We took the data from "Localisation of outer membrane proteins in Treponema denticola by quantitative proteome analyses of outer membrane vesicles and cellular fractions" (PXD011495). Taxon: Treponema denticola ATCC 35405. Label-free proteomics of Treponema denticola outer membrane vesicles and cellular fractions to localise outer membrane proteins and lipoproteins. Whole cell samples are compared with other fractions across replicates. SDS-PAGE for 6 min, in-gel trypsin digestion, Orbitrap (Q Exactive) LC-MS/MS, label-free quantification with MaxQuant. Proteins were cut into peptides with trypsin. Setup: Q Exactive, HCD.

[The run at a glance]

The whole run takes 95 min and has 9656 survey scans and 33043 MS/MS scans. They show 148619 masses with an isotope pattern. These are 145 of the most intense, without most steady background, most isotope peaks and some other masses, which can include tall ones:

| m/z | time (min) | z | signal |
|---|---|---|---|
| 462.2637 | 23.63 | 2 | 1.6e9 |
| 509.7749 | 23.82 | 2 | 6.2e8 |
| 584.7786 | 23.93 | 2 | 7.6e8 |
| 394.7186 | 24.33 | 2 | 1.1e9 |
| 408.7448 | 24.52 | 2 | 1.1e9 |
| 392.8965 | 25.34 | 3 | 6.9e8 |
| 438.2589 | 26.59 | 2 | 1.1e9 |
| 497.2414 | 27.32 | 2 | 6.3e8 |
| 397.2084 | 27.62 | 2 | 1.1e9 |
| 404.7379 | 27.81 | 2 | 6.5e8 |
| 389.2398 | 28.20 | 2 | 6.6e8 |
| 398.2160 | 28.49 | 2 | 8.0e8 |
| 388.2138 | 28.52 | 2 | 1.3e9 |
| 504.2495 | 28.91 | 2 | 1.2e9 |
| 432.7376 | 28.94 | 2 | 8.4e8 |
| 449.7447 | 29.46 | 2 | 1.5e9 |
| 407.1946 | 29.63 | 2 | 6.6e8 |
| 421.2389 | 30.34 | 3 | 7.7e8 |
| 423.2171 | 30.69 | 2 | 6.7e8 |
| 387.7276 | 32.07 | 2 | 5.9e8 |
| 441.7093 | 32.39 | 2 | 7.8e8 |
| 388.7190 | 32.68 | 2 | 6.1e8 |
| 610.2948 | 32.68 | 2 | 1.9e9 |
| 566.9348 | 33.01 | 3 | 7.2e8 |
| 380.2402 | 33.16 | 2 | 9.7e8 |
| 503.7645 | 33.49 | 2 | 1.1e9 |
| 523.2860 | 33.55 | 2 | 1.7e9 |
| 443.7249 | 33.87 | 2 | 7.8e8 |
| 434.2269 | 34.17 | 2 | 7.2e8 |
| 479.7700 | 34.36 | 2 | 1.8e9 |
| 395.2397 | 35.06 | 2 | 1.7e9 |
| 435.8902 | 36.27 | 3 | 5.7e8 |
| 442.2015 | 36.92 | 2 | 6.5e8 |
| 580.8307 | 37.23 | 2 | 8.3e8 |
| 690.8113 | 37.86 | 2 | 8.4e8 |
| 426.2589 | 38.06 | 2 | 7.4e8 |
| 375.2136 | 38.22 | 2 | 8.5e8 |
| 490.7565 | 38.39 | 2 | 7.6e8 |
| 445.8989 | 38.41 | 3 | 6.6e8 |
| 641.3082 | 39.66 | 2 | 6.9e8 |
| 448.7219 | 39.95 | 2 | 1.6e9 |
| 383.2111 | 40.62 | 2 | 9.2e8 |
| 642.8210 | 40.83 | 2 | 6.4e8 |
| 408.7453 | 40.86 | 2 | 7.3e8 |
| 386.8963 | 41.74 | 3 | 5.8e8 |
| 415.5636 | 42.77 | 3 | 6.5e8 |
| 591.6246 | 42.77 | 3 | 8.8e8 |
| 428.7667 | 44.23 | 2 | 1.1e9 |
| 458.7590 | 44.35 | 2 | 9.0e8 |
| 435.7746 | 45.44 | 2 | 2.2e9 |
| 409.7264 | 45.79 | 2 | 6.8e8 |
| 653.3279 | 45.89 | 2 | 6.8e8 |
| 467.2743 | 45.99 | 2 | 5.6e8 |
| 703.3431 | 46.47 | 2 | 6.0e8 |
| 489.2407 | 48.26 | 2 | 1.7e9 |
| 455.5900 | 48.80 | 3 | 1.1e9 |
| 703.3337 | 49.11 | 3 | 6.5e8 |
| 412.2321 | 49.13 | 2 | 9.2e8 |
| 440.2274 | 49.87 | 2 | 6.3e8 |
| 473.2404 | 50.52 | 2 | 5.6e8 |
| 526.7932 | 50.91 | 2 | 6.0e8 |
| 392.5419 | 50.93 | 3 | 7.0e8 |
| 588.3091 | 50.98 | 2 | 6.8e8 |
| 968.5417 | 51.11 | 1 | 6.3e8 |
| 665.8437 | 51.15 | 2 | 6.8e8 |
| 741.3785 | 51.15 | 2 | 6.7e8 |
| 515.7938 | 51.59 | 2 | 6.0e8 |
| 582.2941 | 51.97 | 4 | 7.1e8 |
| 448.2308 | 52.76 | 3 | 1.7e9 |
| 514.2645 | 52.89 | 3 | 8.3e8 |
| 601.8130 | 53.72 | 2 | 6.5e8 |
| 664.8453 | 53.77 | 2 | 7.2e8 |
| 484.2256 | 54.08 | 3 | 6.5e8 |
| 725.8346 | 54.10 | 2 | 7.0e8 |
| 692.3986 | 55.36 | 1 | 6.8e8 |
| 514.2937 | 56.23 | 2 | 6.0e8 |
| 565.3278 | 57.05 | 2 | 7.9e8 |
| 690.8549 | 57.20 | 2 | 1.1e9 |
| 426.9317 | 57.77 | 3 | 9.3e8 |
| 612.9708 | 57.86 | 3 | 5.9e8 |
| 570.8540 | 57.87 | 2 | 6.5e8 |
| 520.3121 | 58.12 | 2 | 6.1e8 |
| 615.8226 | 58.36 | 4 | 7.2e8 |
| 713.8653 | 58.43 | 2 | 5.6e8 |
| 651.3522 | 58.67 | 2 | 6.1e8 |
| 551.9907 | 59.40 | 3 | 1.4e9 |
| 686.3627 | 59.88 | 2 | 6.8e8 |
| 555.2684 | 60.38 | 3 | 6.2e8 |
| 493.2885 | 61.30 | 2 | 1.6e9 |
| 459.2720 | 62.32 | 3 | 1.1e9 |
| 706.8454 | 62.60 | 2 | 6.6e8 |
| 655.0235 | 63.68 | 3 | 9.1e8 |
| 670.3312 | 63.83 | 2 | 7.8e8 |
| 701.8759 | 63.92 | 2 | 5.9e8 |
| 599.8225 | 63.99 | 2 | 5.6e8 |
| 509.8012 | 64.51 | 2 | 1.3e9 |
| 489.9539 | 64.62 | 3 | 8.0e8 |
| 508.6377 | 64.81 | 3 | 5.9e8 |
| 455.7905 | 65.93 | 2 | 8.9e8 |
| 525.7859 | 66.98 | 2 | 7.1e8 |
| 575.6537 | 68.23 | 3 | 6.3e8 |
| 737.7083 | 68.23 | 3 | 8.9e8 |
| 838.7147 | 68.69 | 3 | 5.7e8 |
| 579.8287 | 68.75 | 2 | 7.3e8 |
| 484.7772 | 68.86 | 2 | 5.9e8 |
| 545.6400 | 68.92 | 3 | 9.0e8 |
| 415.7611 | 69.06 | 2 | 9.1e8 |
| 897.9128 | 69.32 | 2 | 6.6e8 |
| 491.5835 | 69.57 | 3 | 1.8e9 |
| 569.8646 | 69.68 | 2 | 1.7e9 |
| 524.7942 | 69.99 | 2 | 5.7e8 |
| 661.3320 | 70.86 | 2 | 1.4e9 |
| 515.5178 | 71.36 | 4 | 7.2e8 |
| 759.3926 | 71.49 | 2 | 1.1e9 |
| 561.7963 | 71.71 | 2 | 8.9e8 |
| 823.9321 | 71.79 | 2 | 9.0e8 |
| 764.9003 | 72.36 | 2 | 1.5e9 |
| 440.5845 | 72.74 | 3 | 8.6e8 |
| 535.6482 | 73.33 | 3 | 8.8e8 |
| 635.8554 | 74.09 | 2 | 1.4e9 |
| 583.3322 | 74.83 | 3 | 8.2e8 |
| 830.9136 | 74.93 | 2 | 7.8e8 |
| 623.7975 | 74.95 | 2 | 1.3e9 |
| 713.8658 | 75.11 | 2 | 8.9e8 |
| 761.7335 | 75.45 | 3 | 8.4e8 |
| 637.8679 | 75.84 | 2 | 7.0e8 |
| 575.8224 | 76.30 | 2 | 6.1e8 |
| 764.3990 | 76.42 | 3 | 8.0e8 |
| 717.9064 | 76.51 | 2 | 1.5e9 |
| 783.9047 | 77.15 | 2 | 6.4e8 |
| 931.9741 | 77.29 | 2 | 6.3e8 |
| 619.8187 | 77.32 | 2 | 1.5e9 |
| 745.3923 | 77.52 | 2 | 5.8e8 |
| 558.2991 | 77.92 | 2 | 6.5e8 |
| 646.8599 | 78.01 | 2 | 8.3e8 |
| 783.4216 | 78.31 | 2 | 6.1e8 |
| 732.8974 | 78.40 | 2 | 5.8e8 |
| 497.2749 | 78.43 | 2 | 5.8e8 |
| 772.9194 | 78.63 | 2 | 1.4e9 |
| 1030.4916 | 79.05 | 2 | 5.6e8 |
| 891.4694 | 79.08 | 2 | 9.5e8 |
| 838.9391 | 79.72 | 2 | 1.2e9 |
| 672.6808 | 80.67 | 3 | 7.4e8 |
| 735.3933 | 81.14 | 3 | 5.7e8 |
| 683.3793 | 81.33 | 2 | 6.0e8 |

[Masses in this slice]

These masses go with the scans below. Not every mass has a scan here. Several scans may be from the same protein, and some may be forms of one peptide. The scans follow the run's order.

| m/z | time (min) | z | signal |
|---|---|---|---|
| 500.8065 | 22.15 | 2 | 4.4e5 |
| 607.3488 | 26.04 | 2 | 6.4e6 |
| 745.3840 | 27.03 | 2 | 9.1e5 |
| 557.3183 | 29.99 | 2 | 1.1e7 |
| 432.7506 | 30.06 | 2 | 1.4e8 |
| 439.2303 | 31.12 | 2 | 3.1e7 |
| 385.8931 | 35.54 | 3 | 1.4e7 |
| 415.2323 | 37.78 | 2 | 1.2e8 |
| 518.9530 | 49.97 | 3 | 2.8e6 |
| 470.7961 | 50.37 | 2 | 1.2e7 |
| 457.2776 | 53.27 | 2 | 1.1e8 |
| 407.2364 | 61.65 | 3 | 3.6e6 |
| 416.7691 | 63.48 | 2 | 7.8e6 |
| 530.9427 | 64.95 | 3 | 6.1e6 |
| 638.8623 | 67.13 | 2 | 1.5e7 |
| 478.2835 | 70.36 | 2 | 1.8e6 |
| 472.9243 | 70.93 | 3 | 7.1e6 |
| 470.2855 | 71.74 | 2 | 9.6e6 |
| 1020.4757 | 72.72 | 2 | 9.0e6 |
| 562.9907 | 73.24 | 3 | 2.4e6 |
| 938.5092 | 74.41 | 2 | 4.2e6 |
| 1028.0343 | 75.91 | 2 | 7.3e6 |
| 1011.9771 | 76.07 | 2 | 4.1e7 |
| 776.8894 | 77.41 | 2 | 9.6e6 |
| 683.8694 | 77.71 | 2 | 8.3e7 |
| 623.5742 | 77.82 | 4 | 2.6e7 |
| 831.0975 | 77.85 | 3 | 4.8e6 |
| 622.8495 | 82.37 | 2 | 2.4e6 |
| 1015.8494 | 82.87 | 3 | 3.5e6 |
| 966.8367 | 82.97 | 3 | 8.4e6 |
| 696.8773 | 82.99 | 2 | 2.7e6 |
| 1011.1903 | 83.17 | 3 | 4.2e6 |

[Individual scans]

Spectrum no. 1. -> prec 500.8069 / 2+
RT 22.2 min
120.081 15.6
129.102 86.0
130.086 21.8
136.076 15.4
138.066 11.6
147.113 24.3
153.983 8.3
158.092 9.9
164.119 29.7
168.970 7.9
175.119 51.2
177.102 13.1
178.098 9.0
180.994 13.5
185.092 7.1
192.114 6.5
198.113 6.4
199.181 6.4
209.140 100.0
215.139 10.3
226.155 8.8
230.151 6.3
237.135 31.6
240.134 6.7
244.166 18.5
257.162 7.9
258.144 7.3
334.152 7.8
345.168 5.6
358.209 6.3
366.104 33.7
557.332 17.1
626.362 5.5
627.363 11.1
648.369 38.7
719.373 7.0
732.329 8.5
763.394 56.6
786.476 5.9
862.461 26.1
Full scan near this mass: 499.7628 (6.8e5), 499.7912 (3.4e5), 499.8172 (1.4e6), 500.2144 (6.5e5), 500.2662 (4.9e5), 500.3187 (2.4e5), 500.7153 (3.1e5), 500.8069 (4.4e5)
Putative peptide: not identified

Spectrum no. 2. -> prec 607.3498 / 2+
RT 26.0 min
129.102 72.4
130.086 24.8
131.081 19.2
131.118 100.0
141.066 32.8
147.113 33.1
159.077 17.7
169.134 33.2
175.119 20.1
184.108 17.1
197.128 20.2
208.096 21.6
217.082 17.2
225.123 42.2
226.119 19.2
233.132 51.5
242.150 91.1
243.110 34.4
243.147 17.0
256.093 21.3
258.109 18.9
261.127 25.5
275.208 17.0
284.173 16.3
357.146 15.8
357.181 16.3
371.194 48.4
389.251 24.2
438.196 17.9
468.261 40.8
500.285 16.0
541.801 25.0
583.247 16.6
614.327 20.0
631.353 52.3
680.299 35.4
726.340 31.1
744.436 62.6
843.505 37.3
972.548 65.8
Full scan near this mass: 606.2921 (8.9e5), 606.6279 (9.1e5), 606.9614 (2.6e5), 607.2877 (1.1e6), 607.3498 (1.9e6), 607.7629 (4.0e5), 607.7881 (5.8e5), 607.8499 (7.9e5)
Putative peptide: LQEVLNQNKK - 99%
Protein: Aldehyde dehydrogenase (TDE_2512, Q73JU9)
Marked peaks: 242.150 = b2, 129.102 = y1-H2O, 972.548 = y8, 744.436 = y6, 631.353 = y5, 371.194 = b3, 225.123 = b2-NH3, 843.505 = y7, 243.110 = NQ internal, 147.113 = y1, 541.801 = y9-H2O²⁺, 130.086 = y1-NH3, 389.251 = y3, 614.327 = y5-NH3, 258.109 = QE internal, 275.208 = y2, 243.147 = NK internal, 500.285 = y4-NH3

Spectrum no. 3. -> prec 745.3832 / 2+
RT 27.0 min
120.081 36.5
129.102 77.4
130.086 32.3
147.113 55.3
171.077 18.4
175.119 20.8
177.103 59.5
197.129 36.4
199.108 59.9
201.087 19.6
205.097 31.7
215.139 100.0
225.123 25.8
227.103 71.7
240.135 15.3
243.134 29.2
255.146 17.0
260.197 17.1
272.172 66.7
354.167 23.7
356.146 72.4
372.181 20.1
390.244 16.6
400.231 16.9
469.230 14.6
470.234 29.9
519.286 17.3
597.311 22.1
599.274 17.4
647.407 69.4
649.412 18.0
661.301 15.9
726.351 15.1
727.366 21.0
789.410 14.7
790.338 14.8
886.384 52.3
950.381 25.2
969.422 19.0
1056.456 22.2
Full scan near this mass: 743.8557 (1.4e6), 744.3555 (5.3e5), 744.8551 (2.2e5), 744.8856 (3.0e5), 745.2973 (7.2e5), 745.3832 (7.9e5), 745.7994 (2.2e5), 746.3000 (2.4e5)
Putative peptide: EIEAEKENNTALK as its M+1 isotope - 85%
Protein: Nuclease SbcCD, C subunit, putative (TDE_0171, Q73RB9)
Marked peaks: 215.139 = a2, 129.102 = y1-H2O, 147.113 = y1, 130.086 = y1-NH3, 243.134 = b2, 225.123 = b2-H2O, 354.167 = b3-H2O, 372.181 = b3, 260.197 = y2, 789.410 = y7

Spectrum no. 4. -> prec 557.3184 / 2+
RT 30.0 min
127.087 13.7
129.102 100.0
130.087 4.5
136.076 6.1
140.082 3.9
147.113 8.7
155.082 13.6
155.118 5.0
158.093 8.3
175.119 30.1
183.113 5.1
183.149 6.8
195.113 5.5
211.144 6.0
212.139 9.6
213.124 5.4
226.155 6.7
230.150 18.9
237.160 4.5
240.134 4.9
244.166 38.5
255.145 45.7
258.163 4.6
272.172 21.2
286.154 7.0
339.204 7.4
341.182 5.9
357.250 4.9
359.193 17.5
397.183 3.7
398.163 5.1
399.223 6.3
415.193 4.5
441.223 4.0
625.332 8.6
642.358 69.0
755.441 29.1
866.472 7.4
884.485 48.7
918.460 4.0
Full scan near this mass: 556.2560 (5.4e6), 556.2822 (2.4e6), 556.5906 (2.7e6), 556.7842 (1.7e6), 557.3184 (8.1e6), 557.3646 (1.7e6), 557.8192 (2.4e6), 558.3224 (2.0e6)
Putative peptide: TKELPIQER - 99%
Protein: Transcriptional regulator, putative (TDE_2290, Q73KC8)
Marked peaks: 642.358 = y5, 884.485 = y7, 175.119 = y1, 755.441 = y6, 230.150 = b2, 359.193 = b3, 212.139 = b2-H2O, 625.332 = y5-NH3, 158.093 = y1-NH3, 866.472 = y7-H2O, 339.204 = PIQ internal, 286.154 = y2-H2O, 183.149 = LP-CO internal, 211.144 = LP internal, 341.182 = b3-H2O, 213.124 = b2-NH3, 415.193 = y3-NH3

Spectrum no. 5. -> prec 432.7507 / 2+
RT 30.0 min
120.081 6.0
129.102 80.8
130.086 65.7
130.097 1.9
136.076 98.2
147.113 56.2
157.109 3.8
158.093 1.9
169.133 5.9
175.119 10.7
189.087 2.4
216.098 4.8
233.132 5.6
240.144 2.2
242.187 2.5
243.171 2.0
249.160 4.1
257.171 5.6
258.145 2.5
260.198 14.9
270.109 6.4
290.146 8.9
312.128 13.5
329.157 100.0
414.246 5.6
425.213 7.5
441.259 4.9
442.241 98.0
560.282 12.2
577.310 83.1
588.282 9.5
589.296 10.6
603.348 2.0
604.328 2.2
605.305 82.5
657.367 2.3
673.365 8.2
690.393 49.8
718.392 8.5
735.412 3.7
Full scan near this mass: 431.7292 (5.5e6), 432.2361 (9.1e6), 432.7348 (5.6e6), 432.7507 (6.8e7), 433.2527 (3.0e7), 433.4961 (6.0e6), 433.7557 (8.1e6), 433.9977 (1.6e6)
Putative peptide: RGDLYLK - 95%
Protein: Chemotaxis protein CheX (cheX, F7IW81)
Marked peaks: 329.157 = b3, 136.076 = Imm-Y, 442.241 = b4, 577.310 = a5, 605.305 = b5, 129.102 = y1-H2O, 130.086 = y1-NH3, 147.113 = y1, 690.393 = a6, 260.198 = y2, 312.128 = b3-NH3, 588.282 = b5-NH3, 718.392 = b6, 425.213 = b4-NH3, 414.246 = a4, 242.187 = y2-H2O, 243.171 = y2-NH3

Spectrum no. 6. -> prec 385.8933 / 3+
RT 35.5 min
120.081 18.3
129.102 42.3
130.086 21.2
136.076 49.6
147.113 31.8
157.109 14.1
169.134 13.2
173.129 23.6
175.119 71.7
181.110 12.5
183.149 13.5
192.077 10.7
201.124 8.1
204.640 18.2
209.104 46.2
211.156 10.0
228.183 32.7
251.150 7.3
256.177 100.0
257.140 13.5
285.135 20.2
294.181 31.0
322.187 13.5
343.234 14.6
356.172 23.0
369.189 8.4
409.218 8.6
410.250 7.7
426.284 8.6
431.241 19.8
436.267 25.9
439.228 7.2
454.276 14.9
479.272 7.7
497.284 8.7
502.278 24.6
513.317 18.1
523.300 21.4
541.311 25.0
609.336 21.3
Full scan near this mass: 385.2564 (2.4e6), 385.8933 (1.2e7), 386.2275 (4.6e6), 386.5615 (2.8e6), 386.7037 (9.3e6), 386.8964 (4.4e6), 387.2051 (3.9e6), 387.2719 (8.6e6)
Putative peptide: RVPTSIAHFK - 99%
Protein: Aldehyde dehydrogenase (TDE_2512, Q73JU9)
Marked peaks: 256.177 = b2, 209.104 = AH internal, 129.102 = y1-H2O, 228.183 = a2, 147.113 = y1, 294.181 = y2, 436.267 = b4-H2O, 541.311 = b5, 502.278 = y4, 173.129 = SI-CO internal, 356.172 = AHF internal, 523.300 = b5-H2O, 130.086 = y1-NH3, 285.135 = HF internal, 431.241 = y3, 120.081 = b2-NH3²⁺, 513.317 = a5, 454.276 = b4, 322.187 = IAH internal, 257.140 = HF-CO internal, 181.110 = AH-CO internal, 409.218 = SIAH internal, 426.284 = a4, 201.124 = SI internal

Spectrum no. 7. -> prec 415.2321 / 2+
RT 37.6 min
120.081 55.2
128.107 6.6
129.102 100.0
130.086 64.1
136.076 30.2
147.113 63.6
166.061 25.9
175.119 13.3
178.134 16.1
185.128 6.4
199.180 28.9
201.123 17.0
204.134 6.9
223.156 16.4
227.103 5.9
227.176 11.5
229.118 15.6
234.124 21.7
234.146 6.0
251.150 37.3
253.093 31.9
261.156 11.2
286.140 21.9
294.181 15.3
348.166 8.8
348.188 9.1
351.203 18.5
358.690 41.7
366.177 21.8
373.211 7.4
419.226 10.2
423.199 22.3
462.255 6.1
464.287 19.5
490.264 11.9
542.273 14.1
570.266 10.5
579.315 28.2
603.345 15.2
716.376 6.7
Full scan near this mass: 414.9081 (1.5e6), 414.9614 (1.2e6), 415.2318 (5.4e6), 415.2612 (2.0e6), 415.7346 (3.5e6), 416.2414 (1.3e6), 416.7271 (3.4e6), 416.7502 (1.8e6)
Putative peptide: LHDLGFK - 99%
Protein: Chemotaxis protein CheX (cheX, F7IW81)
Marked peaks: 129.102 = y1-H2O, 130.086 = y1-NH3, 147.113 = y1, 120.081 = Imm-F, 358.690 = y6²⁺, 251.150 = b2, 253.093 = HD internal, 579.315 = y5, 423.199 = HDLG internal, 286.140 = DLG internal, 366.177 = b3, 464.287 = y4, 351.203 = y3, 201.123 = DL-CO internal, 223.156 = a2, 229.118 = DL internal, 294.181 = y2, 348.166 = b3-H2O, 716.376 = y6

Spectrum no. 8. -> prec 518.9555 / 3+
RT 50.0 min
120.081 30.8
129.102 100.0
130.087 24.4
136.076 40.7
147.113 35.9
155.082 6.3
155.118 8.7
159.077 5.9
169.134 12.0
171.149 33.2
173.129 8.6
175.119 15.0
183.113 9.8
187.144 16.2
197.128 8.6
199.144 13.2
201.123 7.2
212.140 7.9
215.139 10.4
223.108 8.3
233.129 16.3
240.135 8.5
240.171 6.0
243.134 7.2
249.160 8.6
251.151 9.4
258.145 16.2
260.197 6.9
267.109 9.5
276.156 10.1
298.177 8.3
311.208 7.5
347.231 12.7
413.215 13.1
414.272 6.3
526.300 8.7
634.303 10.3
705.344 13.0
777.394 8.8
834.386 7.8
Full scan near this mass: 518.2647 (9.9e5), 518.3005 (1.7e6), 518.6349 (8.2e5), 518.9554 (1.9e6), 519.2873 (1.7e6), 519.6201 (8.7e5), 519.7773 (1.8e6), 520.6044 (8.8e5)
Putative peptide: IKESELNTILHEK as its M+1 isotope - 80%
Protein: Nuclease SbcCD, C subunit, putative (TDE_0171, Q73RB9), if the peptide is right
Marked peaks: 129.102 = y1-H2O, 147.113 = y1, 130.087 = y1-NH3, 258.145 = y2-H2O, 413.215 = y3, 276.156 = y2, 526.300 = y4

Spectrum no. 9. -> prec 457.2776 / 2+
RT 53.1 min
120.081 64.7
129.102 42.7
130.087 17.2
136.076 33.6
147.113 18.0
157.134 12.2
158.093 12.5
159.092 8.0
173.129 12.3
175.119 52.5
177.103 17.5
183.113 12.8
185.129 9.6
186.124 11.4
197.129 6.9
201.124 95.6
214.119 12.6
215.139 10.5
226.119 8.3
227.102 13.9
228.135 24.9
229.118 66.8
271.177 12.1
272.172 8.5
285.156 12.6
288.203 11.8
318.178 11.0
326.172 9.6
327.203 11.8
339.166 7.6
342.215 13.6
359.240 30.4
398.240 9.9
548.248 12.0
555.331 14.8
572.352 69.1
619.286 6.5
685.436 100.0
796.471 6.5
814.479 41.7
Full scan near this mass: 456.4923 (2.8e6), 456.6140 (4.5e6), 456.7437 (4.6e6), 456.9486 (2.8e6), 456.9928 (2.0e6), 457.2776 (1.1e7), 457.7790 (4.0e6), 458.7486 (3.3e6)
Putative peptide: VEINVAIR - 99%
Protein: Chemotaxis protein CheX (cheX, F7IW81)
Marked peaks: 685.436 = y6, 201.124 = a2, 572.352 = y5, 229.118 = b2, 175.119 = y1, 814.479 = y7, 359.240 = y3, 228.135 = IN internal, 555.331 = y5-NH3, 342.215 = y3-NH3, 285.156 = NVA internal, 214.119 = NV internal, 158.093 = y1-NH3, 157.134 = AI-CO internal, 271.177 = y2-NH3, 288.203 = y2, 327.203 = INV internal, 186.124 = NV-CO internal, 398.240 = INVA internal, 185.129 = AI internal, 796.471 = y7-H2O

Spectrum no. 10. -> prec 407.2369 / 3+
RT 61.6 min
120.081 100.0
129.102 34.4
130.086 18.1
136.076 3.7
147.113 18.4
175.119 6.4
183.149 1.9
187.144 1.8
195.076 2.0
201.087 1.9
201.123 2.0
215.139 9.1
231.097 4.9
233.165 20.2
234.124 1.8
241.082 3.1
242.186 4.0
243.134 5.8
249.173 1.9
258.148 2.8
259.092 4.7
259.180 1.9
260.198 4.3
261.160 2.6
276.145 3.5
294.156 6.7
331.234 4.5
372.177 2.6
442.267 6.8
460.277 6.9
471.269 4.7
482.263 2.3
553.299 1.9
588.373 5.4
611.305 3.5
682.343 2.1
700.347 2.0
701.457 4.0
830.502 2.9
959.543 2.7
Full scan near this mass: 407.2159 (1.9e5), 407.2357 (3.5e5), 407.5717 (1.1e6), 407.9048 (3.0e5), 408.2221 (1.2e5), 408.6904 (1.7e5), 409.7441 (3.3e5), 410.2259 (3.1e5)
Putative peptide: FIEELKEALK - 99%
Protein: Aldehyde dehydrogenase (TDE_2512, Q73JU9)
Marked peaks: 120.081 = Imm-F, 129.102 = y1-H2O, 233.165 = a2, 147.113 = y1, 130.086 = y1-NH3, 215.139 = IE-CO internal, 460.277 = y4, 442.267 = y4-H2O, 243.134 = IE internal, 588.373 = y5, 231.097 = EE-CO internal, 259.092 = EE internal, 471.269 = y8-H2O²⁺, 331.234 = y3, 260.198 = y2, 701.457 = y6, 242.186 = y2-H2O, 241.082 = EE-H2O internal, 830.502 = y7, 959.543 = y8, 372.177 = IEE internal, 261.160 = b2, 201.087 = EA internal

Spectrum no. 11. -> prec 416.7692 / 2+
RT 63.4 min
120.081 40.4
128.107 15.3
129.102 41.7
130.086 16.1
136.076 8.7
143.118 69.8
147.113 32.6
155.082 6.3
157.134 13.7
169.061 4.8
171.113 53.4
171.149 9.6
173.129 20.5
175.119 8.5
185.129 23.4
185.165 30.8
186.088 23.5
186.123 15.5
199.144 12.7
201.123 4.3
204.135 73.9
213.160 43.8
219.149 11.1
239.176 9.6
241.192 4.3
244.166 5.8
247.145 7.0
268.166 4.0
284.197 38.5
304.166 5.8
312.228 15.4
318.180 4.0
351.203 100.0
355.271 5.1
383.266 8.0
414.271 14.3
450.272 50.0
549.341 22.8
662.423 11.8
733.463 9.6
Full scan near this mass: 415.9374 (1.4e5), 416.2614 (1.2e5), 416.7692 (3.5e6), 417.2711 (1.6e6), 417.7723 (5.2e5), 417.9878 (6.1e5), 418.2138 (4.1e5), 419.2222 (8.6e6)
Putative peptide: VALVVFGK - 99%
Protein: Acetyltransferase, GNAT family (TDE_0035, Q73RQ0)
Marked peaks: 351.203 = y3, 204.135 = y2, 143.118 = a2, 171.113 = b2, 450.272 = y4, 213.160 = LV internal, 129.102 = y1-H2O, 120.081 = Imm-F, 284.197 = b3, 147.113 = y1, 185.165 = LV-CO internal, 185.129 = AL internal, 549.341 = y5, 130.086 = y1-NH3, 186.123 = y2-H2O, 312.228 = LVV internal, 157.134 = AL-CO internal, 199.144 = VV internal, 662.423 = y6, 219.149 = VF-CO internal, 171.149 = VV-CO internal, 733.463 = y7, 383.266 = b4, 247.145 = VF internal, 304.166 = VFG internal, 355.271 = a4

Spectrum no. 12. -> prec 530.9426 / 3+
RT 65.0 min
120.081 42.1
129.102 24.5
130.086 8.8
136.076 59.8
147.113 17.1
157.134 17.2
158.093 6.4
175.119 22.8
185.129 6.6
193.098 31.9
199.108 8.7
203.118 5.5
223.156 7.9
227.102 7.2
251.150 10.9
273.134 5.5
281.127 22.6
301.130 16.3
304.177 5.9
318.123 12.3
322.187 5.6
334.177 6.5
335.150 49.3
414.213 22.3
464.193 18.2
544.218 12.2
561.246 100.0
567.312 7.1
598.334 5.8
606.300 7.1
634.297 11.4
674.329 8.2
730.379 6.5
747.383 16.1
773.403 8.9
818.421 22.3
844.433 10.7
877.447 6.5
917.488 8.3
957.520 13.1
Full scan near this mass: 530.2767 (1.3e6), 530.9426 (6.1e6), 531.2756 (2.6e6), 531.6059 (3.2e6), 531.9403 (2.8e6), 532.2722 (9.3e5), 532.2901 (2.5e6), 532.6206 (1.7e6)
Putative peptide: GYIYHLAVIPEC[+57.0215]R - 99%
Protein: Acetyltransferase, GNAT family (TDE_0035, Q73RQ0)
Marked peaks: 561.246 = y4, 136.076 = Imm-Y, 335.150 = y2, 193.098 = a2, 175.119 = y1, 281.127 = y4²⁺, 414.213 = IYH internal, 818.421 = b7, 464.193 = y3, 157.134 = LA-CO internal, 301.130 = YH internal, 747.383 = b6, 957.520 = y8, 318.123 = y2-NH3, 544.218 = y4-NH3, 634.297 = b5, 251.150 = HL internal, 844.433 = y7, 773.403 = y6, 199.108 = PE-CO internal, 917.488 = b8, 674.329 = y5, 223.156 = HL-CO internal, 227.102 = PE internal, 606.300 = a5, 185.129 = LA internal, 334.177 = b3, 158.093 = y1-NH3, 322.187 = HLA internal, 273.134 = YH-CO internal

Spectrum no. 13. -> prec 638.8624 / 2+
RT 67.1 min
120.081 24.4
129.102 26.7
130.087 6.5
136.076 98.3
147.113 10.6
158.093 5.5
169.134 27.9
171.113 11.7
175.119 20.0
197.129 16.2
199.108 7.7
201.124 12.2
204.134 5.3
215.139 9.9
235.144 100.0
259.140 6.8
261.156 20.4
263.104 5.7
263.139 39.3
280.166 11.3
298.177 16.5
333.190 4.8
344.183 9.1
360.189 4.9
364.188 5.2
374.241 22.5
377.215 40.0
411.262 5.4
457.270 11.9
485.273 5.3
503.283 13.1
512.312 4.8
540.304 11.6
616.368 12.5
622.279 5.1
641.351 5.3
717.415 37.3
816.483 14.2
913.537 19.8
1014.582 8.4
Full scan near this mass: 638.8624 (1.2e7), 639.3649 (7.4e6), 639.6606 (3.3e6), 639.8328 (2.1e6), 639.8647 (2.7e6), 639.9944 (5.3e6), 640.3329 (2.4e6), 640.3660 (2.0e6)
Putative peptide: YVTPVTLELGGK - 99%
Protein: Aldehyde dehydrogenase (TDE_2512, Q73JU9)
Marked peaks: 235.144 = a2, 136.076 = Imm-Y, 263.139 = b2, 717.415 = y7, 169.134 = PV-CO internal, 129.102 = y1-H2O, 374.241 = y4, 261.156 = y3, 913.537 = y9, 298.177 = VTP internal, 197.129 = PV internal, 816.483 = y8, 503.283 = y5, 616.368 = y6, 201.124 = VT internal, 457.270 = y9²⁺, 171.113 = LG internal, 540.304 = PVTLE internal, 280.166 = VTP-H2O internal, 147.113 = y1, 215.139 = TL internal, 344.183 = TLE internal, 1014.582 = y10, 199.108 = TP internal, 130.087 = y1-NH3, 411.262 = PVTL internal, 204.134 = y2, 485.273 = y5-H2O, 364.188 = b3

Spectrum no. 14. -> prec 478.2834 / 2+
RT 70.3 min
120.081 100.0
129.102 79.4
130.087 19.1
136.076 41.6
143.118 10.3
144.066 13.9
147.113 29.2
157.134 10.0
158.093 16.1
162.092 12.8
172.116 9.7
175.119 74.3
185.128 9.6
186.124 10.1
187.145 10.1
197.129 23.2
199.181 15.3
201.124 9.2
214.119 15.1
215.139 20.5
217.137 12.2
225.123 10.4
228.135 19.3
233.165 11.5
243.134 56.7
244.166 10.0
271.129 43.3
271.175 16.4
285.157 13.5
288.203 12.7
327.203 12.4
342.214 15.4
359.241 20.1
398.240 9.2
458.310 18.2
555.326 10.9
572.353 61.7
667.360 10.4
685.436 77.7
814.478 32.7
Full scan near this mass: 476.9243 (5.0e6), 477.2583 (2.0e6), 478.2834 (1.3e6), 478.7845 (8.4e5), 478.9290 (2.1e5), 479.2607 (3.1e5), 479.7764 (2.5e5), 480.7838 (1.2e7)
Relative to scan 9, the neutral mass is about 42.01 Da heavier. Shared peaks include that scan's y1, y2, y3, y5, y6 and y7. Moved by the same mass: scan 9's b2 to 271.129.
Putative peptide: [+42.0106]-VEINVAIR - 90%
Protein: Chemotaxis protein CheX (cheX, F7IW81)
Marked peaks: 685.436 = y6, 175.119 = y1, 572.353 = y5, 243.134 = a2, 271.129 = b2, 814.478 = y7, 359.241 = y3, 228.135 = IN internal, 458.310 = y4, 271.175 = y2-NH3, 158.093 = y1-NH3, 342.214 = y3-NH3, 214.119 = NV internal, 285.157 = NVA internal, 288.203 = y2, 327.203 = INV internal, 555.326 = y5-NH3, 186.124 = NV-CO internal, 157.134 = AI-CO internal, 185.128 = AI internal, 398.240 = INVA internal

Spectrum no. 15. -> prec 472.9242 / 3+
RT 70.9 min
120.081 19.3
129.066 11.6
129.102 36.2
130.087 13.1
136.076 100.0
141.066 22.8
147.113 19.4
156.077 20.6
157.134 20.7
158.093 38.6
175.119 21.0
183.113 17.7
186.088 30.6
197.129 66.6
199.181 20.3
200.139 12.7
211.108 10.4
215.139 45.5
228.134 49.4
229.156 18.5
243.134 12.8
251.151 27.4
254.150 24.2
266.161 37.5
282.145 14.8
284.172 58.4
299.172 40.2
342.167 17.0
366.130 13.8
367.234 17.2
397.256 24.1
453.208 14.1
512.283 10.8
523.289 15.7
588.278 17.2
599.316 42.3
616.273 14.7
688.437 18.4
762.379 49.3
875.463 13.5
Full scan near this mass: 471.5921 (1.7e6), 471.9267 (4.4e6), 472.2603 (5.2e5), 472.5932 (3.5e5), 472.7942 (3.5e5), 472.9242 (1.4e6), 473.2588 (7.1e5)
Putative peptide: ELLNALYSDLHK as its M+1 isotope - 99%
Protein: Aldehyde dehydrogenase (TDE_2512, Q73JU9)
Marked peaks: 136.076 = Imm-Y, 284.172 = y2, 762.379 = y6, 215.139 = a2, 599.316 = y5, 299.172 = LNA internal, 266.161 = y2-H2O, 129.102 = y1-H2O, 397.256 = y3, 147.113 = y1, 523.289 = b5-H2O, 453.208 = SDLH internal, 366.130 = YSD internal, 875.463 = y7, 130.087 = y1-NH3, 243.134 = b2, 512.283 = y4

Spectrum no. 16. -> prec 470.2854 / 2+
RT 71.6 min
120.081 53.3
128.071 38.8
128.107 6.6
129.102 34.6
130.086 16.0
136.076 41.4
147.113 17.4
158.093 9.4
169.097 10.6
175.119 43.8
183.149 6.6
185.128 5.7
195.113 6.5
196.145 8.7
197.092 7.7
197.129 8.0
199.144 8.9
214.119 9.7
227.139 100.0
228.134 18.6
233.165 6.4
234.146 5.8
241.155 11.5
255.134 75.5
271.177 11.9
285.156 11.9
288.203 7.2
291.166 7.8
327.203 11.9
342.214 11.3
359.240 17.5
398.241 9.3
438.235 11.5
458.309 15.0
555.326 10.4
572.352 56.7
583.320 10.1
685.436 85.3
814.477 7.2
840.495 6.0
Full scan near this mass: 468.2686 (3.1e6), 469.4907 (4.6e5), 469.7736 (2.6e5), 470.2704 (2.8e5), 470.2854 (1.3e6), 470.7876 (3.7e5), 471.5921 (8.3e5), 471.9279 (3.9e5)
Relative to scan 9, this peptide measures about 26.02 Da heavier. Recurring here: that scan's y1, y2, y3, y5, y6 and y7. Shifted by that mass: scan 9's b2 to 255.134.
Putative peptide: [+26.0157]-VEINVAIR - 85%
Protein: Chemotaxis protein CheX (cheX, F7IW81)
Marked peaks: 227.139 = a2, 685.436 = y6, 255.134 = b2, 572.352 = y5, 175.119 = y1, 228.134 = IN internal, 359.240 = y3, 458.309 = y4, 271.177 = y2-NH3, 285.156 = NVA internal, 327.203 = INV internal, 342.214 = y3-NH3, 555.326 = y5-NH3, 214.119 = NV internal, 158.093 = y1-NH3, 398.241 = INVA internal, 288.203 = y2, 814.477 = y7, 185.128 = AI internal

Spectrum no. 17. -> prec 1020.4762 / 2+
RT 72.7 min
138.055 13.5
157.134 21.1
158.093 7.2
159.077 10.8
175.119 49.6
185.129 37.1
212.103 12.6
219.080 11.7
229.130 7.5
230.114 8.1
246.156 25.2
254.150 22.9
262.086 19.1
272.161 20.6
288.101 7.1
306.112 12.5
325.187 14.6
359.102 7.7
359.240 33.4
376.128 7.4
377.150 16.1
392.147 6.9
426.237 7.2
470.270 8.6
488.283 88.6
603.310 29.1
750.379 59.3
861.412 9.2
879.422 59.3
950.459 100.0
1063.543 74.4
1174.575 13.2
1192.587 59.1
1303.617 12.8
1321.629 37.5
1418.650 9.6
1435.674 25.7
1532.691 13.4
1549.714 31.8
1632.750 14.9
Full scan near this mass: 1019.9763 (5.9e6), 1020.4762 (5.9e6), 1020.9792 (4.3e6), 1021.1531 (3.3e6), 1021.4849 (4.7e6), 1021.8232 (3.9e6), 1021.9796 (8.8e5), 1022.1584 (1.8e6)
Putative peptide: IASAM[+15.9949]NNEELAEFDELAR as its M+1 isotope - 99%
Protein: Chemotaxis protein CheX (cheX, F7IW81)
Marked peaks: 950.459 = y8, 488.283 = y4, 1063.543 = y9, 750.379 = y6, 879.422 = y7, 1192.587 = y10, 175.119 = y1, 1321.629 = y11, 185.129 = b2, 359.240 = y3, 1549.714 = y13, 603.310 = y5, 1435.674 = y12, 246.156 = y2, 254.150 = b3-H2O, 157.134 = a2, 272.161 = b3, 262.086 = M[+15.9949]N internal, 377.150 = ASAM[+15.9949] internal, 1632.750 = y14-CH4SO, 325.187 = b4-H2O, 1532.691 = y13-NH3, 1174.575 = y10-H2O, 1303.617 = y11-H2O, 212.103 = ASA-H2O internal, 306.112 = SAM[+15.9949] internal, 219.080 = AM[+15.9949] internal, 159.077 = AS internal, 861.412 = y7-H2O, 470.270 = y4-H2O, 230.114 = ASA internal, 229.130 = y2-NH3, 376.128 = M[+15.9949]NN internal, 426.237 = b5-CH4SO, 158.093 = y1-NH3, 288.101 = SAM[+15.9949]-H2O internal, 392.147 = EFD internal

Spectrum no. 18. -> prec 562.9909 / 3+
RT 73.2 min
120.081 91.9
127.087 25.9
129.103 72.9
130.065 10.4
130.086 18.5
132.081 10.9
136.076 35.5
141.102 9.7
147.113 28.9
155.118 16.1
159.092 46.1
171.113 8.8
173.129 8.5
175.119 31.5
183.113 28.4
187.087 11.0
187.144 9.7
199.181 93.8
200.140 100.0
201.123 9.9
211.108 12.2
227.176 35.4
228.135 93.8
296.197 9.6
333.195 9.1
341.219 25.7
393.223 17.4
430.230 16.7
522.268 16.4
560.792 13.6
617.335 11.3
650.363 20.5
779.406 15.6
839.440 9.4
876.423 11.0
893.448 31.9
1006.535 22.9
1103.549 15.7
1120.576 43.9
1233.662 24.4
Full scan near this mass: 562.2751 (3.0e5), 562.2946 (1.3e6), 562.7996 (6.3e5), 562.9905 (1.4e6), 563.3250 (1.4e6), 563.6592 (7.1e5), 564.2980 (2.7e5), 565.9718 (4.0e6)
Putative peptide: ILNIINLNEKEFAR - 99%
Protein: Nuclease SbcCD, C subunit, putative (TDE_0171, Q73RB9)
Marked peaks: 200.140 = LN-CO internal, 199.181 = a2, 228.135 = LN internal, 120.081 = Imm-F, 1120.576 = y9, 227.176 = b2, 893.448 = y7, 175.119 = y1, 341.219 = b3, 1233.662 = y10, 1006.535 = y8, 650.363 = y5, 393.223 = y3, 522.268 = y4, 1103.549 = y9-NH3, 779.406 = y6, 560.792 = y9²⁺, 617.335 = y10²⁺, 876.423 = y7-NH3

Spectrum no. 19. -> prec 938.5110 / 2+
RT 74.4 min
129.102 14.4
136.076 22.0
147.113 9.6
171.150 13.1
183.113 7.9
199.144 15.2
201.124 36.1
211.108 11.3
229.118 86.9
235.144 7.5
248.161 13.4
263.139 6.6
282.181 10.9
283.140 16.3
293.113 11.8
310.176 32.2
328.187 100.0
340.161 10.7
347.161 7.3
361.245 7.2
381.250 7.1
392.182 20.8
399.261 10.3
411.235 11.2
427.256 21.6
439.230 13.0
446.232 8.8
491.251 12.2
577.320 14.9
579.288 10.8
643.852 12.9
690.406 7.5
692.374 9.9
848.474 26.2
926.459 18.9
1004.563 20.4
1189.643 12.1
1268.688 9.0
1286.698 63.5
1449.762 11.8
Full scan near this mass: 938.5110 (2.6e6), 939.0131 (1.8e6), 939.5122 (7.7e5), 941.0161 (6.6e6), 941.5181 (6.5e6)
Putative peptide: EVVVYPGQGVGTITDITK - 99%
Protein: Transcriptional regulator, putative (TDE_2290, Q73KC8)
Marked peaks: 328.187 = b3, 229.118 = b2, 1286.698 = y13, 201.124 = a2, 310.176 = b3-H2O, 848.474 = y8, 136.076 = Imm-Y, 427.256 = b4, 1004.563 = y10, 283.140 = PGQ internal, 199.144 = VV internal, 577.320 = y5, 129.102 = y1-H2O, 248.161 = y2, 171.150 = VV-CO internal, 439.230 = PGQGV internal, 643.852 = y13²⁺, 1189.643 = y12, 1449.762 = y14, 211.108 = b2-H2O, 340.161 = PGQG internal, 399.261 = a4, 147.113 = y1, 1268.688 = y13-H2O, 690.406 = y6, 235.144 = VY-CO internal, 361.245 = y3, 263.139 = VY internal

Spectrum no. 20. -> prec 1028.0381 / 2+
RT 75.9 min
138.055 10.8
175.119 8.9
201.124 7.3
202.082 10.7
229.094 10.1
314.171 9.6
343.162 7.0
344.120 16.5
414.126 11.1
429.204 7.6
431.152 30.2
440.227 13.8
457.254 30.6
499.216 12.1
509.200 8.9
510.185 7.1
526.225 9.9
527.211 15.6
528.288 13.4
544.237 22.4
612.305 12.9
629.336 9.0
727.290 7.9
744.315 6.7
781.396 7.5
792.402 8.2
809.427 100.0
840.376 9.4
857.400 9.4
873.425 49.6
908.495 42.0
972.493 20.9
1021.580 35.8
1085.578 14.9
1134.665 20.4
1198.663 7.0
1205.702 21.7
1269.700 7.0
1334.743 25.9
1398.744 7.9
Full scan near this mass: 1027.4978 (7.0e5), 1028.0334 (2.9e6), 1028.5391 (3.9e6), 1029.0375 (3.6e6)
Putative peptide: ISNNDIEALIVPM[+15.9949]TAPQGR - 90%
Protein: Chemotaxis protein CheX (cheX, F7IW81)
Marked peaks: 809.427 = y8-CH4SO, 873.425 = y8, 908.495 = y9-CH4SO, 1021.580 = y10-CH4SO, 457.254 = y4, 431.152 = SNND internal, 1334.743 = y13-CH4SO, 544.237 = b5, 1205.702 = y12-CH4SO, 972.493 = y9, 1134.665 = y11-CH4SO, 344.120 = NND internal, 527.211 = b5-NH3, 1085.578 = y10, 440.227 = y4-NH3, 528.288 = y5, 612.305 = y6-NH3, 202.082 = SN internal, 229.094 = NN internal, 526.225 = b5-H2O, 314.171 = IEA internal, 857.400 = b8, 840.376 = b8-NH3, 629.336 = y6, 175.119 = y1, 1398.744 = y13, 201.124 = b2, 343.162 = NDI internal, 1269.700 = y12, 1198.663 = y11

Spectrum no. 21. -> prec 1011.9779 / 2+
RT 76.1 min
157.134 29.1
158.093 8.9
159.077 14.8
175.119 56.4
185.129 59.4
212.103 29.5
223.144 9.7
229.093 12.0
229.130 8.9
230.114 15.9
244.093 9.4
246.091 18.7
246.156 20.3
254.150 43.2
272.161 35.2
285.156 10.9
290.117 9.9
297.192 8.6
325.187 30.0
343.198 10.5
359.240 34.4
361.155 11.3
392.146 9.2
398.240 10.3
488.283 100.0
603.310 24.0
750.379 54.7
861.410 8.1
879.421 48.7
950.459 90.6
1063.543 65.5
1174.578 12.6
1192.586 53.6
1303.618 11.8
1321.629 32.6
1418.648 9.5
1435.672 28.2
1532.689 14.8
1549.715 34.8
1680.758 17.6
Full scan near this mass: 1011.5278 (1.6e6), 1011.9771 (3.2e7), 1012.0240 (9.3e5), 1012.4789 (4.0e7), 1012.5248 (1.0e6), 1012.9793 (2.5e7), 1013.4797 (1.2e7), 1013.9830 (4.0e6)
Putative peptide: IASAMNNEELAEFDELAR - 99%
Protein: Chemotaxis protein CheX (cheX, F7IW81)
Marked peaks: 488.283 = y4, 950.459 = y8, 1063.543 = y9, 185.129 = b2, 175.119 = y1, 750.379 = y6, 1192.586 = y10, 879.421 = y7, 254.150 = b3-H2O, 272.161 = b3, 1549.715 = y13, 359.240 = y3, 1321.629 = y11, 325.187 = b4-H2O, 212.103 = ASA-H2O internal, 157.134 = a2, 1435.672 = y12, 603.310 = y5, 246.156 = y2, 246.091 = MN internal, 1680.758 = y14, 230.114 = ASA internal, 1532.689 = y13-NH3, 159.077 = AS internal, 1174.578 = y10-H2O, 229.093 = NN internal, 1303.618 = y11-H2O, 361.155 = ASAM internal, 343.198 = b4, 290.117 = SAM internal, 1418.648 = y12-NH3, 244.093 = NE internal, 392.146 = EFD internal, 158.093 = y1-NH3, 229.130 = y2-NH3, 861.410 = y7-H2O

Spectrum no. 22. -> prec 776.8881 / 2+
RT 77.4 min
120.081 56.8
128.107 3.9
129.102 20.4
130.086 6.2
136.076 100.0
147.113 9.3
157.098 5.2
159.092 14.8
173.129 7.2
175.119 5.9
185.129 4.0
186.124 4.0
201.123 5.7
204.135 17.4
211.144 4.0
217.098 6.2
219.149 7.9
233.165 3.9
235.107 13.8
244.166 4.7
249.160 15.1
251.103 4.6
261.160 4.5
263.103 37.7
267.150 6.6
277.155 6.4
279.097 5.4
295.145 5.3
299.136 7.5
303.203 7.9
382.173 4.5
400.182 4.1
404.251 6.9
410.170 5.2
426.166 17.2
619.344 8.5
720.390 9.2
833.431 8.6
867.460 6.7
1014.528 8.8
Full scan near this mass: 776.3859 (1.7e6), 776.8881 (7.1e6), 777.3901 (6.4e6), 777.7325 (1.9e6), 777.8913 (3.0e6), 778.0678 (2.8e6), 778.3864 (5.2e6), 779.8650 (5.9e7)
Putative peptide: FDYIFFTGGTTVGK - 99%
Protein: Aldehyde dehydrogenase (TDE_2512, Q73JU9)
Marked peaks: 136.076 = Imm-Y, 120.081 = Imm-F, 263.103 = b2, 129.102 = y1-H2O, 204.135 = y2, 426.166 = b3, 249.160 = YI-CO internal, 235.107 = a2, 147.113 = y1, 720.390 = y8, 1014.528 = y10, 619.344 = y7, 303.203 = y3, 173.129 = TV-CO internal, 404.251 = y4, 867.460 = y9, 267.150 = FF-CO internal, 277.155 = YI internal, 130.086 = y1-NH3, 201.123 = TV internal, 279.097 = DY internal, 295.145 = FF internal, 157.098 = VG internal, 251.103 = DY-CO internal, 261.160 = IF internal, 186.124 = y2-H2O, 233.165 = IF-CO internal

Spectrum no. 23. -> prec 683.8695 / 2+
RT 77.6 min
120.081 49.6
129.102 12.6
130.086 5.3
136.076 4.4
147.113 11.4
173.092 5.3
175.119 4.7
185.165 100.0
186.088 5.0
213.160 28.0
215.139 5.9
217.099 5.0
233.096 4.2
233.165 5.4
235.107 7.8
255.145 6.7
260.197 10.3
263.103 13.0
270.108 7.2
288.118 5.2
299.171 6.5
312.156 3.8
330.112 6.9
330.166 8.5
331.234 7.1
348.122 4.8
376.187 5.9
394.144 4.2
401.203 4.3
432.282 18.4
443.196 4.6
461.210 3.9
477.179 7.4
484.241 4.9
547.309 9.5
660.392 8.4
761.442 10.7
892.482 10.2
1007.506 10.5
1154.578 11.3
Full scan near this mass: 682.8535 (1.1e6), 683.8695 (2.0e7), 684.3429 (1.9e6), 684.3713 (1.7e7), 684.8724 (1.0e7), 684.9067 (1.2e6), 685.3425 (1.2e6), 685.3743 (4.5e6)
Putative peptide: VIFDMTLDTALK - 99%
Protein: Chemotaxis protein CheX (cheX, F7IW81)
Marked peaks: 185.165 = a2, 120.081 = Imm-F, 213.160 = b2, 432.282 = y4, 263.103 = FD internal, 129.102 = y1-H2O, 147.113 = y1, 1154.578 = y10, 761.442 = y7, 1007.506 = y9, 260.197 = y2, 892.482 = y8, 547.309 = y5, 330.166 = TLD internal, 660.392 = y6, 235.107 = FD-CO internal, 270.108 = DTA-H2O internal, 331.234 = y3, 330.112 = DMT-H2O internal, 376.187 = IFD internal, 215.139 = TL internal, 173.092 = TA internal, 130.086 = y1-NH3, 288.118 = DTA internal, 348.122 = DMT internal, 401.203 = LDTA internal, 394.144 = FDM internal, 233.096 = MT internal, 461.210 = DMTL internal, 312.156 = TLD-H2O internal

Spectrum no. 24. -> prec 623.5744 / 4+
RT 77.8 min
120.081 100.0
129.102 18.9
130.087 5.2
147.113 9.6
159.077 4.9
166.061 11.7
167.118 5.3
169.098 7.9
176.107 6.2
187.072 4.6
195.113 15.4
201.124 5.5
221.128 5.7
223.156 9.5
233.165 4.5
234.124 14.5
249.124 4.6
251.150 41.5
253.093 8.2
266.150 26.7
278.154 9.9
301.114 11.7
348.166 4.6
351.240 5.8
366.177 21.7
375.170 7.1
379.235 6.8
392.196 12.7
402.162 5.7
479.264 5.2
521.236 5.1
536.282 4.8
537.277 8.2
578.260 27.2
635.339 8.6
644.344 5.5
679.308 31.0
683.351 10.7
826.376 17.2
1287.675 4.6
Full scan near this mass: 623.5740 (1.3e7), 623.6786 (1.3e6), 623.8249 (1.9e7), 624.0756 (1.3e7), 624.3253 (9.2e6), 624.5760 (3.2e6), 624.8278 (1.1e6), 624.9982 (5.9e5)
Compared with scan 7, this peptide measures about 1661.82 Da heavier. Shared peaks include scan 7's b2, b3 and y1.
Putative peptide: LHDLGFKFDLTPPALFTGENMK - 99%
Protein: Chemotaxis protein CheX (cheX, F7IW81)
Marked peaks: 120.081 = Imm-F, 251.150 = b2, 679.308 = y6, 578.260 = y5, 266.150 = PPA internal, 366.177 = b3, 129.102 = y1-H2O, 826.376 = y7, 195.113 = PP internal, 392.196 = y3, 301.114 = GEN internal, 683.351 = b6, 278.154 = y2, 147.113 = y1, 223.156 = a2, 635.339 = b11-H2O²⁺, 253.093 = HD internal, 537.277 = b9²⁺, 169.098 = PA internal, 375.170 = y3-NH3, 379.235 = PPAL internal, 221.128 = FT-CO internal, 402.162 = TGEN internal, 644.344 = b11²⁺, 167.118 = PP-CO internal, 130.087 = y1-NH3, 479.264 = b4, 521.236 = y4, 159.077 = TG internal, 536.282 = b5, 1287.675 = b11, 348.166 = b3-H2O, 249.124 = FT internal, 187.072 = GE internal

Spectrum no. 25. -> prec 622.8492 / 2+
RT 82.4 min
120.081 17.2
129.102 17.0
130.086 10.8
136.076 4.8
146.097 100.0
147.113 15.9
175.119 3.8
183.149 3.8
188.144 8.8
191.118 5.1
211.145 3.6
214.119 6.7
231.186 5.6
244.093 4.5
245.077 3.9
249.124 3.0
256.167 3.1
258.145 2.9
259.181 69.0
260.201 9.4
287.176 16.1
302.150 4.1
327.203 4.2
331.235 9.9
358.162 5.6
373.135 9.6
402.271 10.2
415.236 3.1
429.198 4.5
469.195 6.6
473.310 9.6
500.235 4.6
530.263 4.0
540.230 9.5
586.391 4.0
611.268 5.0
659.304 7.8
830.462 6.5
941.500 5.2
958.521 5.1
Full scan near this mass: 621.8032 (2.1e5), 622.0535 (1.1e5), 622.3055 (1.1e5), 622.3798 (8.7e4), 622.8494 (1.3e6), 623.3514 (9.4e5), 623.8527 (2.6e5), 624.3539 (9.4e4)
Putative peptide: [+26.0157]-IFQDEIAAALK - 85%
Protein: Transcriptional regulator, putative (TDE_2290, Q73KC8)
Marked peaks: 259.181 = a2, 120.081 = Imm-F, 129.102 = y1-H2O, 287.176 = b2, 147.113 = y1, 130.086 = y1-NH3, 402.271 = y4, 331.235 = y3, 473.310 = y5, 373.135 = QDE internal, 659.304 = b5, 214.119 = AAA internal, 830.462 = y8, 358.162 = DEI internal, 941.500 = y9-NH3, 958.521 = y9, 244.093 = QD internal, 429.198 = DEIA internal, 327.203 = IAAA internal, 586.391 = y6, 530.263 = b4, 245.077 = DE internal, 256.167 = IAA internal, 415.236 = b3

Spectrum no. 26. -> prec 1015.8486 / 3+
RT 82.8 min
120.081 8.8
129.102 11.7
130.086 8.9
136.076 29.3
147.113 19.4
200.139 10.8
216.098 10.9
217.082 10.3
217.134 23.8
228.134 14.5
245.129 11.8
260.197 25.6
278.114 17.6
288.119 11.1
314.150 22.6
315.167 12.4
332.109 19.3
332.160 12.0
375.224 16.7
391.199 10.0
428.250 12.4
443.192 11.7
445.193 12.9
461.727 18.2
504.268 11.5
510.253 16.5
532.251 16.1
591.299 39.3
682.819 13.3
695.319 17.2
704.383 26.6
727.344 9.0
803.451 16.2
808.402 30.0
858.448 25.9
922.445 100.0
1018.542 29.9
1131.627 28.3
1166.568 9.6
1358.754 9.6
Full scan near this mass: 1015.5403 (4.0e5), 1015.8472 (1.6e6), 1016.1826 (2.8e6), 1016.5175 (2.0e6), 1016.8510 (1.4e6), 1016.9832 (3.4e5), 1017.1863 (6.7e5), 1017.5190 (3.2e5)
Putative peptide: M[+15.9949]RVEYINPFSEAAYNILSQVLSEDIK - 99%
Protein: Chemotaxis protein CheX (cheX, F7IW81)
Marked peaks: 922.445 = b7, 591.299 = y5, 808.402 = b6, 1018.542 = y9, 136.076 = Imm-Y, 1131.627 = y10, 704.383 = y6, 858.448 = b7-CH4SO, 260.197 = y2, 217.134 = PF-CO internal, 314.150 = PFS-H2O internal, 147.113 = y1, 332.109 = SED internal, 461.727 = b7²⁺, 278.114 = YN internal, 695.319 = b5, 375.224 = y3, 510.253 = b8²⁺, 803.451 = y7, 532.251 = b4, 228.134 = IN internal, 682.819 = b11-H2O²⁺, 445.193 = LSED internal, 315.167 = SQV internal, 428.250 = NILS internal, 332.160 = PFS internal, 245.129 = PF internal, 129.102 = y1-H2O, 504.268 = y4, 288.119 = SEA internal, 216.098 = SQ internal, 200.139 = IN-CO internal, 217.082 = SE internal, 391.199 = YIN internal, 1166.568 = b9, 1358.754 = y12, 727.344 = b12²⁺, 130.086 = y1-NH3, 120.081 = Imm-F

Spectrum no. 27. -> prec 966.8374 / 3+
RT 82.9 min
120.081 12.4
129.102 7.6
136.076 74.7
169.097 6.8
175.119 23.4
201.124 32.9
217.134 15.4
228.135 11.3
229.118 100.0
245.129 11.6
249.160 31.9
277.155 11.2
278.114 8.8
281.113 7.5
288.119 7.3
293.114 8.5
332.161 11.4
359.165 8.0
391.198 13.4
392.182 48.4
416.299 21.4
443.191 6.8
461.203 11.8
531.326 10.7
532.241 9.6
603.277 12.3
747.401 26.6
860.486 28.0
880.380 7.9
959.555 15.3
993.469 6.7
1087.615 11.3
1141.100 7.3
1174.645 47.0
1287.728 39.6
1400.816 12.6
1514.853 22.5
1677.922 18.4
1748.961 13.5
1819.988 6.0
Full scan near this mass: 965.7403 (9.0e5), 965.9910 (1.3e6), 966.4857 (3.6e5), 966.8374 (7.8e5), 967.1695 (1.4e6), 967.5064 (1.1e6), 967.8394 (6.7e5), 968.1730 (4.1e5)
Putative peptide: VEYINPFSEAAYNILSQVLSEDIKR - 99%
Protein: Chemotaxis protein CheX (cheX, F7IW81)
Marked peaks: 229.118 = b2, 136.076 = Imm-Y, 392.182 = b3, 1174.645 = y10, 1287.728 = y11, 201.124 = a2, 249.160 = YI-CO internal, 860.486 = y7, 747.401 = y6, 175.119 = y1, 1514.853 = y13, 416.299 = y3, 1677.922 = y14, 217.134 = PF-CO internal, 959.555 = y8, 1748.961 = y15, 391.198 = YIN internal, 1400.816 = y12, 120.081 = Imm-F, 603.277 = PFSEAA internal, 461.203 = PFSE internal, 245.129 = PF internal, 332.161 = PFS internal, 1087.615 = y9, 228.135 = IN internal, 277.155 = YI internal, 531.326 = y4, 532.241 = PFSEA internal, 278.114 = YN internal, 293.114 = EY internal, 288.119 = SEA internal, 1819.988 = y16

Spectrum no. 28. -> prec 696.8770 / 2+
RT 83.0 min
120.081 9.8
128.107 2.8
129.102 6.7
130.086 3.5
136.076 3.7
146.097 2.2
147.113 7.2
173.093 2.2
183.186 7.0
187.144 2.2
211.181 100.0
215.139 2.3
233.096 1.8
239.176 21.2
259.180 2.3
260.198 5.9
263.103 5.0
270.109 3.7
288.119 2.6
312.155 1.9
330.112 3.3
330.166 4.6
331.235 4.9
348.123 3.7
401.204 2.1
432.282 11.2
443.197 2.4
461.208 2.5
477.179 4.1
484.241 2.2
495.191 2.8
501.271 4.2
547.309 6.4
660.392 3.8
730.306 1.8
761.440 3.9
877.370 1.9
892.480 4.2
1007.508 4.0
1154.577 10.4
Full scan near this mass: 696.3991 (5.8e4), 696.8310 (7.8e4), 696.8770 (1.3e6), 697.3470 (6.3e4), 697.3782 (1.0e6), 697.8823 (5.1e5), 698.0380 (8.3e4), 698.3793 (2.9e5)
Against scan 23, the neutral mass is about 26.01 Da heavier. The peaks in common include scan 23's y3, y4, y5, y6, y7, y8, y9 and y10. Shifted by that mass: scan 23's b2 to 239.176.
Putative peptide: [+26.0157]-VIFDMTLDTALK - 85%
Protein: Chemotaxis protein CheX (cheX, F7IW81)
Marked peaks: 211.181 = a2, 239.176 = b2, 432.282 = y4, 1154.577 = y10, 120.081 = Imm-F, 147.113 = y1, 129.102 = y1-H2O, 547.309 = y5, 260.198 = y2, 263.103 = FD internal, 331.235 = y3, 330.166 = TLD internal, 892.480 = y8, 501.271 = b4, 1007.508 = y9, 761.440 = y7, 660.392 = y6, 348.123 = DMT internal, 270.109 = DTA-H2O internal, 130.086 = y1-NH3, 330.112 = DMT-H2O internal, 495.191 = FDMT internal, 288.119 = DTA internal, 461.208 = DMTL internal, 215.139 = TL internal, 187.144 = TL-CO internal, 173.093 = TA internal, 401.204 = LDTA internal, 312.155 = TLD-H2O internal, 233.096 = MT internal

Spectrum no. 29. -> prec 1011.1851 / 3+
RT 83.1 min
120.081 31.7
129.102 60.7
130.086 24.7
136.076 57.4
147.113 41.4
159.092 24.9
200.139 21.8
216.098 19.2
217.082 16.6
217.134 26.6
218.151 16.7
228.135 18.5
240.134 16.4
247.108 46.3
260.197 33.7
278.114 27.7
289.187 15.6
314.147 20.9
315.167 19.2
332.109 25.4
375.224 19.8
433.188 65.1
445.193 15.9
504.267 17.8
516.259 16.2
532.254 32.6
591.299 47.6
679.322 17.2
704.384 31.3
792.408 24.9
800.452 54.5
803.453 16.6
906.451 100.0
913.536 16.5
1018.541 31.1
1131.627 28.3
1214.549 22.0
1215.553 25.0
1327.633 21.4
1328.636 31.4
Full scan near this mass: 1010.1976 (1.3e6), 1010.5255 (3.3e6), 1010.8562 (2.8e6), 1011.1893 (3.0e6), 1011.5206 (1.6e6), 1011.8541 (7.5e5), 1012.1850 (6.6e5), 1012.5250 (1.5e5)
Putative peptide: MRVEYINPFSEAAYNILSQVLSEDIK as its M+2 isotope - 98%
Protein: Chemotaxis protein CheX (cheX, F7IW81)
Marked peaks: 906.451 = b7, 129.102 = y1-H2O, 136.076 = Imm-Y, 591.299 = y5, 147.113 = y1, 260.197 = y2, 120.081 = Imm-F, 704.384 = y6, 1018.541 = y9, 1131.627 = y10, 278.114 = YN internal, 332.109 = SED internal, 792.408 = b6, 130.086 = y1-NH3, 200.139 = IN-CO internal, 375.224 = y3, 216.098 = SQ internal, 315.167 = SQV internal, 228.135 = IN internal, 504.267 = y4, 679.322 = b5, 803.453 = y7, 217.082 = SE internal, 516.259 = b4, 445.193 = LSED internal

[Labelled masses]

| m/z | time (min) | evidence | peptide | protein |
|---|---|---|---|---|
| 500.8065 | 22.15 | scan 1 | unlabelled | - |
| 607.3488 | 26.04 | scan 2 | LQEVLNQNKK | Aldehyde dehydrogenase (Q73JU9) |
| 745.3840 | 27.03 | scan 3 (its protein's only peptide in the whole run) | EIEAEKENNTALK as its M+1 isotope | Nuclease SbcCD, C subunit, putative (Q73RB9) (rests on one peptide) |
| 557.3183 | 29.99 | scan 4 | TKELPIQER | Transcriptional regulator, putative (Q73KC8) |
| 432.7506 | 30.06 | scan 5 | RGDLYLK | cheX |
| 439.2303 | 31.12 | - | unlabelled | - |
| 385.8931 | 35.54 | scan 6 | RVPTSIAHFK | Aldehyde dehydrogenase (Q73JU9) |
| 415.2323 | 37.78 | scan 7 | LHDLGFK | cheX |
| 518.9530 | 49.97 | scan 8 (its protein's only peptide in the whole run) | IKESELNTILHEK as its M+1 isotope (uncertain) | Nuclease SbcCD, C subunit, putative (Q73RB9), if the peptide is right (rests on one peptide) |
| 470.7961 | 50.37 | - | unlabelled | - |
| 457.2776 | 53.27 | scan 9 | VEINVAIR | cheX |
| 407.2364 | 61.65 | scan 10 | FIEELKEALK | Aldehyde dehydrogenase (Q73JU9) |
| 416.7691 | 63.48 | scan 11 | VALVVFGK | Acetyltransferase, GNAT family (Q73RQ0) |
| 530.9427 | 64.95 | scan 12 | GYIYHLAVIPEC[+57.0215]R | Acetyltransferase, GNAT family (Q73RQ0) |
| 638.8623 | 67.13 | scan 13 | YVTPVTLELGGK | Aldehyde dehydrogenase (Q73JU9) |
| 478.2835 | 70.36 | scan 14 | [+42.0106]-VEINVAIR | cheX |
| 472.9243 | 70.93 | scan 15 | ELLNALYSDLHK as its M+1 isotope | Aldehyde dehydrogenase (Q73JU9) |
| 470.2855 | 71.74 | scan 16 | [+26.0157]-VEINVAIR | cheX |
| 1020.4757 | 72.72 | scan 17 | IASAM[+15.9949]NNEELAEFDELAR as its M+1 isotope | cheX |
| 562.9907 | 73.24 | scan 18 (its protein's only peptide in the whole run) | ILNIINLNEKEFAR | Nuclease SbcCD, C subunit, putative (Q73RB9) (rests on one peptide) |
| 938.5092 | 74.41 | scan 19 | EVVVYPGQGVGTITDITK | Transcriptional regulator, putative (Q73KC8) |
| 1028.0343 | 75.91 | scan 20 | ISNNDIEALIVPM[+15.9949]TAPQGR | cheX |
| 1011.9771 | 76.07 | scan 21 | IASAMNNEELAEFDELAR | cheX |
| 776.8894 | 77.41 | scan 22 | FDYIFFTGGTTVGK | Aldehyde dehydrogenase (Q73JU9) |
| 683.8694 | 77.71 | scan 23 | VIFDMTLDTALK | cheX |
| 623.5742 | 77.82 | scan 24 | LHDLGFKFDLTPPALFTGENMK | cheX |
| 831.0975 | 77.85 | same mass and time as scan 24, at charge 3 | LHDLGFKFDLTPPALFTGENMK | cheX |
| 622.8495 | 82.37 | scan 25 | [+26.0157]-IFQDEIAAALK | Transcriptional regulator, putative (Q73KC8) |
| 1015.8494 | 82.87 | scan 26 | M[+15.9949]RVEYINPFSEAAYNILSQVLSEDIK | cheX |
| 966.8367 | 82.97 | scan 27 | VEYINPFSEAAYNILSQVLSEDIKR | cheX |
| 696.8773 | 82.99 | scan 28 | [+26.0157]-VIFDMTLDTALK | cheX |
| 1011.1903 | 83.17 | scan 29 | MRVEYINPFSEAAYNILSQVLSEDIK as its M+2 isotope | cheX |

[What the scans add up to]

- Scans 2, 6, 10, 13, 15 and 22: 6 peptides of Aldehyde dehydrogenase (TDE_2512, Q73JU9). These scans cover residues 34-55, 87-96, 182-195, 204-215 and 261-270 of its 457 residues.
- Scans 3 and 18: 2 peptides of Nuclease SbcCD, C subunit, putative (TDE_0171, Q73RB9). These scans cover residues 135-148 and 340-352 of its 1030 residues. Scan 8 may belong here too.
- Scans 4, 19 and 25: 3 peptides of Transcriptional regulator, putative (TDE_2290, Q73KC8). These scans cover residues 11-28, 121-129 and 138-148 of its 208 residues.
- Scans 5, 7, 9, 14, 16, 17, 20, 21, 23, 24, 26, 27, 28 and 29: 9 peptides of Chemotaxis protein CheX (cheX, F7IW81). These scans cover residues 1-33, 56-85 and 103-151 of its 154 residues.
- Scans 11 and 12: 2 peptides of Acetyltransferase, GNAT family (TDE_0035, Q73RQ0). These scans cover residues 69-81 and 105-112 of its 146 residues.